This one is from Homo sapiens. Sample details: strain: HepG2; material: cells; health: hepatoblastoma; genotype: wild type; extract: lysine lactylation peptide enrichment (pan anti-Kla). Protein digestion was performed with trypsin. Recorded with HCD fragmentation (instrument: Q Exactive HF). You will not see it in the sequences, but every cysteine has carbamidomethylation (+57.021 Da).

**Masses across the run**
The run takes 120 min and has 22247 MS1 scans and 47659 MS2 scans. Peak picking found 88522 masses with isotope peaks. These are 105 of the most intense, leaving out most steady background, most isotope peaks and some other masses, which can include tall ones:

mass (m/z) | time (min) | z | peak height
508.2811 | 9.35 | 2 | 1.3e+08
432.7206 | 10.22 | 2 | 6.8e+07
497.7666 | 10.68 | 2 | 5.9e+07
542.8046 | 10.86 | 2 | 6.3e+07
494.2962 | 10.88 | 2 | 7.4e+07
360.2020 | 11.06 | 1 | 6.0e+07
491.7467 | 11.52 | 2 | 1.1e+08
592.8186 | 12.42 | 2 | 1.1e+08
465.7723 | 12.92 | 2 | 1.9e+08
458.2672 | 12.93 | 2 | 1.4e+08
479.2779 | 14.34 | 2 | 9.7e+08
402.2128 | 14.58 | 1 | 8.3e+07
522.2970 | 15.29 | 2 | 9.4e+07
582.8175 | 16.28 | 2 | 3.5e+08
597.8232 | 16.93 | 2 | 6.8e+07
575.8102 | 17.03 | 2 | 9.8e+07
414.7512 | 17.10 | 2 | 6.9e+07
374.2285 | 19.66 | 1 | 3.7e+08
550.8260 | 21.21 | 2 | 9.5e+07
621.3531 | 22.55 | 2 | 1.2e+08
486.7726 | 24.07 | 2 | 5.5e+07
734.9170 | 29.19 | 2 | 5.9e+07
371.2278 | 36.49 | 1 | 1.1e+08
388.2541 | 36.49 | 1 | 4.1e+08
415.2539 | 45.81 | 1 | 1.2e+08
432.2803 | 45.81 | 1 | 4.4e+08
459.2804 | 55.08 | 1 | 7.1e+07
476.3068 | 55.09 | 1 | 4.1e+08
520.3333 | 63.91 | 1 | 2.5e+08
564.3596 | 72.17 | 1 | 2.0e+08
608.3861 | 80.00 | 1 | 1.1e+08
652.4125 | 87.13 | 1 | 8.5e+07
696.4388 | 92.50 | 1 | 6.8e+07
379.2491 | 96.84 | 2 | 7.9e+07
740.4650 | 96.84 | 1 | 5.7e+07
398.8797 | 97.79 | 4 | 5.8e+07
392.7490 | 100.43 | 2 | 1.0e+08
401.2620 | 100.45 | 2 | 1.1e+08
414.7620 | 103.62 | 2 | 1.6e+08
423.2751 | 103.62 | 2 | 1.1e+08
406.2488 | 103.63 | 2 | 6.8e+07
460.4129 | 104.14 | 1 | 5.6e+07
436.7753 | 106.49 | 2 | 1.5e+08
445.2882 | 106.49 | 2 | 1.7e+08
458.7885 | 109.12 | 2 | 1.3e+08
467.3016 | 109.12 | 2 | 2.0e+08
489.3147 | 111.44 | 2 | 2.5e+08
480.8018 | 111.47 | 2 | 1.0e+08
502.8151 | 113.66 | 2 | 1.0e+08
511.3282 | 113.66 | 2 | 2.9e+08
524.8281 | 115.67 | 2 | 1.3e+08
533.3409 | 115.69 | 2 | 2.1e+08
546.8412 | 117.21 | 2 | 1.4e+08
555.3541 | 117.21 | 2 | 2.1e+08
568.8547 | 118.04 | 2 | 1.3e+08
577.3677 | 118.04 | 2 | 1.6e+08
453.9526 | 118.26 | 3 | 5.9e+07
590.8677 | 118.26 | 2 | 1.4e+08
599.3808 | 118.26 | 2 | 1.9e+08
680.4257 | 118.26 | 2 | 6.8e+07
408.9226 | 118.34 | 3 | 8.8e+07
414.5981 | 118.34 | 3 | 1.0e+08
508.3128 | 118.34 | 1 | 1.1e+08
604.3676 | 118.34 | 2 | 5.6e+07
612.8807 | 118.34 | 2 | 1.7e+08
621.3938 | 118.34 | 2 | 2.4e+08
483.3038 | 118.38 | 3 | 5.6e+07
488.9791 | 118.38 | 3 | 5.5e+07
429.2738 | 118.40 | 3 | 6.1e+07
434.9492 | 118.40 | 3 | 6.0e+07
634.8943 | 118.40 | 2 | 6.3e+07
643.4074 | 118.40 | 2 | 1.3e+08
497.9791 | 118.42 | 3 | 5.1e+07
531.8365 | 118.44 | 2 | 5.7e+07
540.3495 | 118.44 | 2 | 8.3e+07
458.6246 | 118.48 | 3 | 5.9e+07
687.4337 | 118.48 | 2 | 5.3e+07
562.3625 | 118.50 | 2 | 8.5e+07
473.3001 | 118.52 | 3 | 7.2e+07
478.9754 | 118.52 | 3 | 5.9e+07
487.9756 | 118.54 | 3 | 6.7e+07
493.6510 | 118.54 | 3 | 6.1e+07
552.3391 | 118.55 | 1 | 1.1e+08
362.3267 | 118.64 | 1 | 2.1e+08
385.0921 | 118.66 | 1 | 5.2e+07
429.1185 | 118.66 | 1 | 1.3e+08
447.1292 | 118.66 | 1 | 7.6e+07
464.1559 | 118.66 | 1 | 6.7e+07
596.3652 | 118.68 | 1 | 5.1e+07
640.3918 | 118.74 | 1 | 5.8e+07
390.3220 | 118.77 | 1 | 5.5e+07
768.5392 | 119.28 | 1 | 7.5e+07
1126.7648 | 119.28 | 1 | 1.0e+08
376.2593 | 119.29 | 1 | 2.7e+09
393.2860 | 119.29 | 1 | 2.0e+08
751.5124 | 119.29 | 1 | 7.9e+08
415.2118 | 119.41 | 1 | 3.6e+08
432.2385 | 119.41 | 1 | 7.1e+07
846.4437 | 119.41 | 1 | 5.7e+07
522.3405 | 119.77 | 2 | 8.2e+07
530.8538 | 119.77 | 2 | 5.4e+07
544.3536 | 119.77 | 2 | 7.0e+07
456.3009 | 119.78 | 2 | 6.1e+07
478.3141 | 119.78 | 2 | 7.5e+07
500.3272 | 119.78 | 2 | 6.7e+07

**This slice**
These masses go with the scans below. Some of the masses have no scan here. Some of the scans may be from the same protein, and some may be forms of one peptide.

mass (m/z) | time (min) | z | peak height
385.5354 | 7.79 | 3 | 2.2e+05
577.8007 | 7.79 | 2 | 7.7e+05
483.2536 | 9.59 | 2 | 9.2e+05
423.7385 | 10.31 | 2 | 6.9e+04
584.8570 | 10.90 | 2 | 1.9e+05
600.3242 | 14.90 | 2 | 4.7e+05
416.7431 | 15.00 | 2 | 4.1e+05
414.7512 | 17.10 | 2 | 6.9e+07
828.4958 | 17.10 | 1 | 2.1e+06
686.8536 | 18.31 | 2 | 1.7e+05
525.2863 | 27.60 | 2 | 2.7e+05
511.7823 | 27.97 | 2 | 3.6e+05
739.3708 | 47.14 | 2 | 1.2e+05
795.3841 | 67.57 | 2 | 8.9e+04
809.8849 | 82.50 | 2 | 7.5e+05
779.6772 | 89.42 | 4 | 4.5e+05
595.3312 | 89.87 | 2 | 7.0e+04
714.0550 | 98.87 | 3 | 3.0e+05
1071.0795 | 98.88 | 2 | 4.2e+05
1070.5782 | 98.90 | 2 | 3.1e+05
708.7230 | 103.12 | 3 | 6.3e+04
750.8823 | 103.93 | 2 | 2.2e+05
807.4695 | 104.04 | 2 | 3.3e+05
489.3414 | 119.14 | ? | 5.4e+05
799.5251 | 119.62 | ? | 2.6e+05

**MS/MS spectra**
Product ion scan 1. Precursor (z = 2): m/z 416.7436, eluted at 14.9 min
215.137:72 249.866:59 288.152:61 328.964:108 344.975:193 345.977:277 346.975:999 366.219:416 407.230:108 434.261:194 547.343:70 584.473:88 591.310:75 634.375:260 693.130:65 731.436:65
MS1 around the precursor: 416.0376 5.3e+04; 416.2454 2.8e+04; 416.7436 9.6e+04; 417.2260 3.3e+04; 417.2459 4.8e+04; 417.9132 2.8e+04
Interpretation: TPSISK(+72.02)K (prob. 0.80); TPSISKK(+72.02) (prob. 0.10)
Positional isomers that this scan does not fully resolve.
Source protein: Rho GTPase-activating protein 45 (ARHGAP45, Q92619)
Peak assignments, assuming the first:
366.219  y6++
434.261  y3
547.343  y4
634.375  y5
731.436  y6

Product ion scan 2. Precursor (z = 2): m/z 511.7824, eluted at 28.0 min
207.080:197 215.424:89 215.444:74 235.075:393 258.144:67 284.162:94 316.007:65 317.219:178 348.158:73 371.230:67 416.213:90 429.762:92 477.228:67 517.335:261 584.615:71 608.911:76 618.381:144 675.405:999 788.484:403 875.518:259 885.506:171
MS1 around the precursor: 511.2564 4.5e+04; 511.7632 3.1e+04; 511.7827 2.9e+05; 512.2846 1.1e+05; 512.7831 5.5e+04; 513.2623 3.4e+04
Interpretation: M(+15.99)SLGTK(+72.02)GLK (prob. 0.90)
Source protein: 182 kDa tankyrase-1-binding protein (TNKS1BP1, Q9C0C2)
Peak assignments:
207.080  a2
235.075  b2
258.144  int(K(+72.02)G)
284.162  b3-CH4SO
317.219  y3
348.158  b3
371.230  int(K(+72.02)GL)
416.213  int(GTK(+72.02)G)
517.335  y4
618.381  y5
675.405  y6
788.484  y7
875.518  y8

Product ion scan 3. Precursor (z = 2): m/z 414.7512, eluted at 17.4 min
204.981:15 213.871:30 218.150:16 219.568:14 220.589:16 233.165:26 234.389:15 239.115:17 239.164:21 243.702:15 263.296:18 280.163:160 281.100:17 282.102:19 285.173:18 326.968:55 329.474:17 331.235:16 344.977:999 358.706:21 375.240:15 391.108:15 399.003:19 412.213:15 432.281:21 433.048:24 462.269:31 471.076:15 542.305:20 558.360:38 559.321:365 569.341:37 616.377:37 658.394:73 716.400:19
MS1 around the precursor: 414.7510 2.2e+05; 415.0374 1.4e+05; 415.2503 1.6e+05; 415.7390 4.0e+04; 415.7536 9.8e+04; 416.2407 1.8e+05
Interpretation: AVVPSK(+72.02)R (prob. 0.90)
Source protein: Heterogeneous nuclear ribonucleoproteins C1/C2 (HNRNPC, P07910) (or a close relative)
Peak assignments:
280.163  y4++
375.240  y2
462.269  y3
559.321  y4
658.394  y5

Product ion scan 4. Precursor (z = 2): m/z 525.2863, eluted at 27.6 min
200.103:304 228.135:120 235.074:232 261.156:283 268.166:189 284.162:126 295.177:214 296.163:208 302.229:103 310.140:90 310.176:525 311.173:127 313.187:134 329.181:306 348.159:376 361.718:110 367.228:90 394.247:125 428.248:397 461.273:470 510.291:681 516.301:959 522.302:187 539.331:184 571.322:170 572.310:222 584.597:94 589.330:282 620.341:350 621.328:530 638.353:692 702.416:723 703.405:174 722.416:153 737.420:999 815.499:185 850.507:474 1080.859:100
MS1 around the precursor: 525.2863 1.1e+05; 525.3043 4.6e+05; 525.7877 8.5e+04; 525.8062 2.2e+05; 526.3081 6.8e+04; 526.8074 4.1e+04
Interpretation: M(+15.99)SILQK(+72.02)GGK (prob. 0.75)
Source protein: Probable ATP-dependent RNA helicase DDX10 (DDX10, Q13206), if the peptide is right
Peak assignments:
235.074  b2
261.156  y3
284.162  b3-CH4SO
348.159  b3
461.273  y4
572.310  y5-NH3
589.330  y5
702.416  y6
815.499  y7

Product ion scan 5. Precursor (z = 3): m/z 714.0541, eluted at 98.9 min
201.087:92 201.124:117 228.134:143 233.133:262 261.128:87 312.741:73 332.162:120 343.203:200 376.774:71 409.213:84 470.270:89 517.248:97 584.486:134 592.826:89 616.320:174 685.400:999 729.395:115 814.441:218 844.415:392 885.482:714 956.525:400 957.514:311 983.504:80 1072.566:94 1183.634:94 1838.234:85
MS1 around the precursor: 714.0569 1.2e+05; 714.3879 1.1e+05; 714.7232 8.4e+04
Interpretation: M(+15.99)IAGQVLDINLAAEPK(+72.02)VNR (prob. 0.90)
Source protein: Heterogeneous nuclear ribonucleoproteins C1/C2 (HNRNPC, P07910)
Peak assignments:
201.087  int(AE)
228.134  int(QV)
233.133  a2
261.128  b2
332.162  b3
343.203  y5++
517.248  b5
616.320  b6
685.400  y5
729.395  b7
814.441  y6
844.415  b8
885.482  y7
956.525  y8
957.514  b9
983.504  b18++
1183.634  y10

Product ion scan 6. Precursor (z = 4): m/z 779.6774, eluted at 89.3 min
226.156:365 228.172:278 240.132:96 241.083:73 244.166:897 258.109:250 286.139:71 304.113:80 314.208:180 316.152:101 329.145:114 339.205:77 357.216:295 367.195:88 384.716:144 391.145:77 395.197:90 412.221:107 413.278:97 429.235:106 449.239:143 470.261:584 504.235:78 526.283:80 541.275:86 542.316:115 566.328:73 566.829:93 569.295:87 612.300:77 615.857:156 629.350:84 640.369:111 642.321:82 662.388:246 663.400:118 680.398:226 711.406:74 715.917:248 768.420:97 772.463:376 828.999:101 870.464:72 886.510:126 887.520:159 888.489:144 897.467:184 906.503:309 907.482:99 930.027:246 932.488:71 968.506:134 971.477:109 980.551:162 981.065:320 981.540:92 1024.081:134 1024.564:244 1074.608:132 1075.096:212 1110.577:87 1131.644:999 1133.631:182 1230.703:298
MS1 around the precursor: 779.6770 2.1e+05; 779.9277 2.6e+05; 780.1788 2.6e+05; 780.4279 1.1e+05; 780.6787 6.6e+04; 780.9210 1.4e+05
Interpretation: VKEPSVQEATSTSDILK(+72.02)VPKPEPIPEPK (prob. 0.90)
Source protein: Serine/arginine repetitive matrix protein 1 (SRRM1, Q8IYB3)
Peak assignments:
226.156  y2-H2O
228.172  b2
244.166  y2
258.109  int(QE)
304.113  int(TSD)
314.208  int(LK(+72.02))
316.152  int(SDI)
329.145  int(QEA)
339.205  b3-H2O
357.216  b3
384.716  b7++
391.145  int(STSD)
412.221  int(PSVQ)
413.278  int(LK(+72.02)V)
429.235  int(SDIL)
449.239  b8++
470.261  y4
526.283  b10-H2O++
542.316  int(DILK(+72.02))
566.328  y10++
566.829  y10++ M+1
612.300  int(PSVQEA)
615.857  y11++
640.369  b6
662.388  y6-H2O
680.398  y6
715.917  y12++
768.420  b7
772.463  y13++
828.999  y14++
886.510  y15++
888.489  y8-H2O
897.467  b8
906.503  y8
930.027  y16++
968.506  b9
980.551  y17++
1024.081  y18++
1074.608  y19++
1131.644  y10
1230.703  y11

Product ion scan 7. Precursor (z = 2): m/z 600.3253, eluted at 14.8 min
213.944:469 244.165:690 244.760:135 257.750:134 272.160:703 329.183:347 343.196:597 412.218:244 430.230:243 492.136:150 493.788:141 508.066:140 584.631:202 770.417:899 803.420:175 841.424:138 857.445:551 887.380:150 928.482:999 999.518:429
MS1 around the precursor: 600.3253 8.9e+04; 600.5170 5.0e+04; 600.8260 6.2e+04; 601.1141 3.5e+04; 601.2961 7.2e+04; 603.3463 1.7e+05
Interpretation: K(+72.02)AASPSPQSVR (prob. 0.40)
Source protein: Serine/arginine repetitive matrix protein 1 (SRRM1, Q8IYB3), if the peptide is right
Peak assignments:
244.165  a2
272.160  b2
343.196  b3
412.218  b4-H2O
430.230  b4
770.417  y7
857.445  y8
928.482  y9
999.518  y10

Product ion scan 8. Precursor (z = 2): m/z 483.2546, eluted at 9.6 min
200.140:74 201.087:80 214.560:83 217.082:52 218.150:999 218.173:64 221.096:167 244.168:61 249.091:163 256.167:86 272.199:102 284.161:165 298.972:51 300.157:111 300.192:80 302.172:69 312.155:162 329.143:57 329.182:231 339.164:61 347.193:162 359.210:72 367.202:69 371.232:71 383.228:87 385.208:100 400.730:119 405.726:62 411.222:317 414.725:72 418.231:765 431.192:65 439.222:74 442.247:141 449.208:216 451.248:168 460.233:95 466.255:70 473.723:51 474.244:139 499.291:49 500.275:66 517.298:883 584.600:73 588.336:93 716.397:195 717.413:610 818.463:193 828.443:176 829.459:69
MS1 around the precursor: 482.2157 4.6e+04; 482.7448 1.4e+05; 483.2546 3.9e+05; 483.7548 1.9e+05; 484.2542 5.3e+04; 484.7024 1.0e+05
Interpretation: M(+15.99)TK(+72.02)VAEAK (prob. 0.90)
Source protein: Probable ATP-dependent RNA helicase DDX10 (DDX10, Q13206)
Peak assignments:
200.140  y2-H2O
201.087  int(AE)
218.150  y2
221.096  a2
249.091  b2
272.199  int(K(+72.02)V-CO)
284.161  int(TK(+72.02)-H2O)
300.157  int(VAE)
300.192  int(K(+72.02)V)
302.172  int(TK(+72.02))
329.182  y3-H2O
347.193  y3
359.210  y6++
371.232  int(K(+72.02)VA)
385.208  b3-CH4SO
400.730  y7-H2O++
418.231  y4
431.192  b3-H2O
449.208  b3
474.244  prec-H2O++
499.291  y5-H2O
500.275  y5-NH3
517.298  y5
717.413  y6
818.463  y7

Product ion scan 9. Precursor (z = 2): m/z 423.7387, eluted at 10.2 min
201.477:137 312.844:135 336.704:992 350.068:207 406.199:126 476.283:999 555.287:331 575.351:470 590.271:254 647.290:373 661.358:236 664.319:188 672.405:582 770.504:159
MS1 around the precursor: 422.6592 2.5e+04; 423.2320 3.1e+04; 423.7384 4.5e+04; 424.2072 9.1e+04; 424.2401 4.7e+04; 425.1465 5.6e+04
Interpretation: SSPVTK(+72.02)R (prob. 0.90)
Source protein: Serine/arginine repetitive matrix protein 1 (SRRM1, Q8IYB3)
Peak assignments:
336.704  y5++
476.283  y3
575.351  y4
672.405  y5

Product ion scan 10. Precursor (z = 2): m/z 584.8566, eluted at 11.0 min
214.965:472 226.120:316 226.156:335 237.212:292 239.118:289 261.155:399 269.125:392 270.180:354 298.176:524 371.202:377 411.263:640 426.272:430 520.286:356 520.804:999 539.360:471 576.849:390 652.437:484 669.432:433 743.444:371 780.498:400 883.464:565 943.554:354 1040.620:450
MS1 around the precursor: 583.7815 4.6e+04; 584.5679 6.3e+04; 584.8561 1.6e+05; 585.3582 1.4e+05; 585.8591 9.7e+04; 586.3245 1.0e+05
Interpretation: KPK(+72.02)IIQQNK (prob. 0.90)
Source protein: RNA exonuclease 4 (REXO4, Q9GZR2)
Peak assignments:
226.156  b2
261.155  y2
270.180  b4++
298.176  int(PK(+72.02))
371.202  y3-H2O
411.263  int(PK(+72.02)I)
426.272  b3
520.804  y8++
539.360  b4
652.437  b5
743.444  y6
780.498  b6
943.554  y7
1040.620  y8

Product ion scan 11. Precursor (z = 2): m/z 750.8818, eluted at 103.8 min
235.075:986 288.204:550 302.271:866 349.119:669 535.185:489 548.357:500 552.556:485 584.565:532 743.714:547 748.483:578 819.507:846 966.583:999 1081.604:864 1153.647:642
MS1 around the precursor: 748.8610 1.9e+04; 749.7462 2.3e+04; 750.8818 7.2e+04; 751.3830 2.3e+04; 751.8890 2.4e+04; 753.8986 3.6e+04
Interpretation: M(+15.99)SNADFAK(+72.02)LFLR (prob. 0.90)
Source protein: Spliceosome associated factor 3, U4/U6 recycling protein (SART3, Q15020)
Peak assignments:
235.075  b2
288.204  y2
349.119  b3
535.185  b5
548.357  y4
748.483  y5
819.507  y6
966.583  y7
1081.604  y8

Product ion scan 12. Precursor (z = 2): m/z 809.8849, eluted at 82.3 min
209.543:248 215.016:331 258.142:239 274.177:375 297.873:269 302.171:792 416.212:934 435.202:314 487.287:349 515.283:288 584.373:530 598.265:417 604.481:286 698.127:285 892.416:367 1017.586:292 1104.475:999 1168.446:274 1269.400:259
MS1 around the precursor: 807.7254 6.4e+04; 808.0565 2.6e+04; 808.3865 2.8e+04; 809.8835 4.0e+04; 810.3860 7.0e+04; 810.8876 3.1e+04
Interpretation: K(+72.02)TNVPDFFYCQK (prob. 0.90)
Source protein: PHD finger protein 23 (PHF23, Q9BUL5)
Peak assignments:
258.142  y2-NH3
274.177  a2
302.171  b2
416.212  b3
435.202  y3
487.287  a4
515.283  b4
598.265  y4
1104.475  y8

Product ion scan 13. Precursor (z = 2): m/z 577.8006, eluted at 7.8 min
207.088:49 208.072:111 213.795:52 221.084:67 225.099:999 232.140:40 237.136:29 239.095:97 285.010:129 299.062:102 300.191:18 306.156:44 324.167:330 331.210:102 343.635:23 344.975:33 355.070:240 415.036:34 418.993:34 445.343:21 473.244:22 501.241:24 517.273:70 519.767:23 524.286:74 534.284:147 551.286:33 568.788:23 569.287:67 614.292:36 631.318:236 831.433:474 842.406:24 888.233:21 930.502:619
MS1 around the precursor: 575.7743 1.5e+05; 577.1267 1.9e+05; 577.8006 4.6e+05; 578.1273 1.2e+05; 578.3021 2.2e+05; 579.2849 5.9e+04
Interpretation: SHVK(+72.02)NGEVGR (prob. 0.90)
Source protein: Serine/arginine repetitive matrix protein 1 (SRRM1, Q8IYB3)
Peak assignments:
207.088  b2-H2O
225.099  b2
232.140  y2
237.136  int(HV)
300.191  int(VK(+72.02))
306.156  b3-H2O
324.167  b3
331.210  y3
517.273  y5
524.286  b4
534.284  y9++
569.287  prec-NH3++
614.292  y6-NH3
631.318  y6
831.433  y7
930.502  y8

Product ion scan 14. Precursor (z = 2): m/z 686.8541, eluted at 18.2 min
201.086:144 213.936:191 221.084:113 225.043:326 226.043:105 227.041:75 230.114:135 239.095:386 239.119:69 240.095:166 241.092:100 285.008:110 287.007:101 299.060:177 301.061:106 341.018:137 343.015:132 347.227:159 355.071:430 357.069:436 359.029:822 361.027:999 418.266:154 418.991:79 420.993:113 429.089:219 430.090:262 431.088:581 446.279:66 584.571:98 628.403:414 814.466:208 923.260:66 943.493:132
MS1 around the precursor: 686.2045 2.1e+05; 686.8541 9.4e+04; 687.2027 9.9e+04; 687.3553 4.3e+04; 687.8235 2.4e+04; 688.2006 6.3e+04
Interpretation: AETQEGEPIAK(+72.02)K (prob. 0.80); AETQEGEPIAKK(+72.02) (prob. 0.10)
Positional isomers that this scan does not fully resolve.
Source protein: Peptidyl-prolyl cis-trans isomerase E (PPIE, Q9UNP9)
Peak assignments, assuming the first:
201.086  b2
347.227  y2
418.266  y3
628.403  y5
814.466  y7

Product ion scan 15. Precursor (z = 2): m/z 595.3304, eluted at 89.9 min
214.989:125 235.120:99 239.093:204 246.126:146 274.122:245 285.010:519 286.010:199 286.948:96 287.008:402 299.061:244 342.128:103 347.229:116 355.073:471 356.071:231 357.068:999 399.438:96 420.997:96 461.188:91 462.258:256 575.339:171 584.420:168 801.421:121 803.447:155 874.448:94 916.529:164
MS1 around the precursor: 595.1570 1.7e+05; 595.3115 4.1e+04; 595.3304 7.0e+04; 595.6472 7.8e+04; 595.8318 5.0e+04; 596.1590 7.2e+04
Interpretation: ICLDILK(+72.02)DK (prob. 0.70)
Source protein: Ubiquitin-conjugating enzyme E2 N (UBE2N, P61088), if the peptide is right
Peak assignments:
246.126  a2
274.122  b2
462.258  y3
575.339  y4
803.447  y6
916.529  y7

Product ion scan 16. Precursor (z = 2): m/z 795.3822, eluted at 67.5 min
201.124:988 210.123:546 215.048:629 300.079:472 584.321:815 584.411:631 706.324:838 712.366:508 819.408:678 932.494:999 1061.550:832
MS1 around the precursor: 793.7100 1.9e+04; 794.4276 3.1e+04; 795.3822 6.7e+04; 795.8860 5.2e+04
Interpretation: GDDQLELIK(+72.02)DDEK (prob. 0.35); GDDQLELIKDDEK(+72.02) (prob. 0.05)
Positional isomers that this scan does not fully resolve.
Source protein: Heterogeneous nuclear ribonucleoproteins C1/C2 (HNRNPC, P07910) (or a close relative), if the peptide is right
Peak assignments, assuming the first:
706.324  y5
819.408  y6
932.494  y7
1061.550  y8

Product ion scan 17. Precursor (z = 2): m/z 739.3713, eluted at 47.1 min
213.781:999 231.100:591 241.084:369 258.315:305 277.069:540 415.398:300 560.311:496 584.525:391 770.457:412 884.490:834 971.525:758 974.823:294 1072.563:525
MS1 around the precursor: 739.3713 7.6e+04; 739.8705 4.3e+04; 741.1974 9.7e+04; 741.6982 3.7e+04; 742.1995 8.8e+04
Interpretation: EEFTSGGPLGQK(+72.02)R (prob. 0.40)
Source protein: Platelet-activating factor acetylhydrolase IB subunit beta (PAFAH1B1, P43034), if the peptide is right
Peak assignments:
231.100  a2
241.084  b2-H2O
560.311  y4
770.457  y6
884.490  y8
971.525  y9
1072.563  y10

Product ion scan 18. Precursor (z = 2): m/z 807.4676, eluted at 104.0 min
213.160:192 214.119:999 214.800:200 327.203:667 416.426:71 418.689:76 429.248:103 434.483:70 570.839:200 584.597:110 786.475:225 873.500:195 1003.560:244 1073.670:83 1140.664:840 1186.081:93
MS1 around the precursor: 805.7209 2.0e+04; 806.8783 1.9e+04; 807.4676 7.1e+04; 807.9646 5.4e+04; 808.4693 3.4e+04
Interpretation: VNLFPGLSPSALK(+72.02)AK (prob. 0.35)
Source protein: 182 kDa tankyrase-1-binding protein (TNKS1BP1, Q9C0C2), if the peptide is right
Peak assignments:
214.119  b2
327.203  b3
570.839  y11++
786.475  y7
873.500  y8
1140.664  y11

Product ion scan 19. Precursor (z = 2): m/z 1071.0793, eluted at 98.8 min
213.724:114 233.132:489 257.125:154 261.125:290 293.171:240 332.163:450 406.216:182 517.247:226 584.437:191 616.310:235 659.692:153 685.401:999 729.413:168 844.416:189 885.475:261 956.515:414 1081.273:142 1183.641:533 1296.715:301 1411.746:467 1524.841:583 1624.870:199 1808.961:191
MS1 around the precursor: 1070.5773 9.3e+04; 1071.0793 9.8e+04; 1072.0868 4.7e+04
Interpretation: M(+15.99)IAGQVLDINLAAEPK(+72.02)VNR via the M+1 peak (prob. 0.90)
Source protein: Heterogeneous nuclear ribonucleoproteins C1/C2 (HNRNPC, P07910)
Peak assignments:
233.132  a2
257.125  int(AGQ)
261.125  b2
332.163  b3
517.247  b5
616.310  b6
685.401  y5
844.416  b8
885.475  y7
956.515  y8
1183.641  y10
1296.715  y11
1411.746  y12
1524.841  y13
1808.961  y16

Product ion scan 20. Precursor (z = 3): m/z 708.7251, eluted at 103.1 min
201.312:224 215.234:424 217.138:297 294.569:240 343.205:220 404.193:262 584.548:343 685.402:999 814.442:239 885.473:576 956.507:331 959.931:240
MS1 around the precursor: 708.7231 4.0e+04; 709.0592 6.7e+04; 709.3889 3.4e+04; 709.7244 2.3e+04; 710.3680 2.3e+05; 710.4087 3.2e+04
Interpretation: MIAGQVLDINLAAEPK(+72.02)VNR (prob. 0.40)
Source protein: Heterogeneous nuclear ribonucleoproteins C1/C2 (HNRNPC, P07910), if the peptide is right
Peak assignments:
217.138  a2
343.205  y5++
685.402  y5
814.442  y6
885.473  y7
956.507  y8

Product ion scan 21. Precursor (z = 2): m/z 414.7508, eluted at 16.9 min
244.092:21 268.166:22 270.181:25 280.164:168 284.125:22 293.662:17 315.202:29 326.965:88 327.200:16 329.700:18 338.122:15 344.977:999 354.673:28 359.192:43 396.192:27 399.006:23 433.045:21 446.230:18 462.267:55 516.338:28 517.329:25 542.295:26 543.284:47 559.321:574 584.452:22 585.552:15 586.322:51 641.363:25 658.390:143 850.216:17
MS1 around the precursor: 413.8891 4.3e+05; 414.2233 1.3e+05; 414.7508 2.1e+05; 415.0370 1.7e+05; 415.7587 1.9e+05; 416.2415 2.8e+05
Same precursor as scan 3. Shared peaks include that scan's y3, y4, y4++ and y5.
Interpretation: AVVPSK(+72.02)R (prob. 0.85)
Source protein: Heterogeneous nuclear ribonucleoproteins C1/C2 (HNRNPC, P07910) (or a close relative)
Peak assignments:
270.181  b3
280.164  y4++
329.700  y5++
462.267  y3
542.295  y4-NH3
559.321  y4
641.363  y5-NH3
658.390  y5

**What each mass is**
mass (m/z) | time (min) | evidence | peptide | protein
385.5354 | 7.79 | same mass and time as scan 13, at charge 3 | SHVK(+72.02)NGEVGR | SRRM1
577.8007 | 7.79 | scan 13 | SHVK(+72.02)NGEVGR | SRRM1
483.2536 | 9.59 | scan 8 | M(+15.99)TK(+72.02)VAEAK | DDX10
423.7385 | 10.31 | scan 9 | SSPVTK(+72.02)R | SRRM1
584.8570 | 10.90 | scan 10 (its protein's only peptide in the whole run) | KPK(+72.02)IIQQNK | REXO4 (rests on one peptide)
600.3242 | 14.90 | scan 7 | K(+72.02)AASPSPQSVR (only a guess) | SRRM1, if the peptide is right
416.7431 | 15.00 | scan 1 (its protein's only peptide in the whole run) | TPSISK(+72.02)K (site uncertain) | ARHGAP45 (rests on one peptide)
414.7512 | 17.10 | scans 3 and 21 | AVVPSK(+72.02)R | HNRNPC (or a close relative)
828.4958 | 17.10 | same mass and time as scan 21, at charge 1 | AVVPSK(+72.02)R | HNRNPC (or a close relative)
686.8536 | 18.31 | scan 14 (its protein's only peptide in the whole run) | AETQEGEPIAK(+72.02)K (site uncertain) | PPIE (rests on one peptide)
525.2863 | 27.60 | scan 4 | M(+15.99)SILQK(+72.02)GGK (uncertain) | DDX10, if the peptide is right
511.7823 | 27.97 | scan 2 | M(+15.99)SLGTK(+72.02)GLK | TNKS1BP1
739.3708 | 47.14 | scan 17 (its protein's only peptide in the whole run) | EEFTSGGPLGQK(+72.02)R (only a guess) | PAFAH1B1, if the peptide is right (rests on one peptide)
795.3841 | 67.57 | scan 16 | GDDQLELIK(+72.02)DDEK (only a guess) | HNRNPC (or a close relative), if the peptide is right
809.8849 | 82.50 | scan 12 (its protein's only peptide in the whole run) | K(+72.02)TNVPDFFYCQK | PHF23 (rests on one peptide)
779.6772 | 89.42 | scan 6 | VKEPSVQEATSTSDILK(+72.02)VPKPEPIPEPK | SRRM1
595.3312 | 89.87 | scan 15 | ICLDILK(+72.02)DK (uncertain) | UBE2N, if the peptide is right
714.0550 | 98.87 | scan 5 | M(+15.99)IAGQVLDINLAAEPK(+72.02)VNR | HNRNPC
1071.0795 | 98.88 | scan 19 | M(+15.99)IAGQVLDINLAAEPK(+72.02)VNR via the M+1 peak | HNRNPC
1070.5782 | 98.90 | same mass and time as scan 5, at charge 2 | M(+15.99)IAGQVLDINLAAEPK(+72.02)VNR | HNRNPC
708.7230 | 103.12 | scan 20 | MIAGQVLDINLAAEPK(+72.02)VNR (only a guess) | HNRNPC, if the peptide is right
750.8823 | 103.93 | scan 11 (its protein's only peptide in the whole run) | M(+15.99)SNADFAK(+72.02)LFLR | SART3 (rests on one peptide)
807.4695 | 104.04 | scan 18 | VNLFPGLSPSALK(+72.02)AK (only a guess) | TNKS1BP1, if the peptide is right
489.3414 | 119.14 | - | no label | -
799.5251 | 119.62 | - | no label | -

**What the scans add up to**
- Scans 3, 5, 19 and 21: 2 peptides of Heterogeneous nuclear ribonucleoproteins C1/C2 (HNRNPC, P07910). These scans cover residues 74-92 and 152-158 of its 306 residues. 1 of the peptides could also come from a close relative. Scans 16 and 20 may belong here too.
- Scans 6, 9 and 13: 3 peptides of Serine/arginine repetitive matrix protein 1 (SRRM1, Q8IYB3). These scans cover residues 230-257, 510-519 and 645-651 of its 904 residues. Scan 7 may belong here too.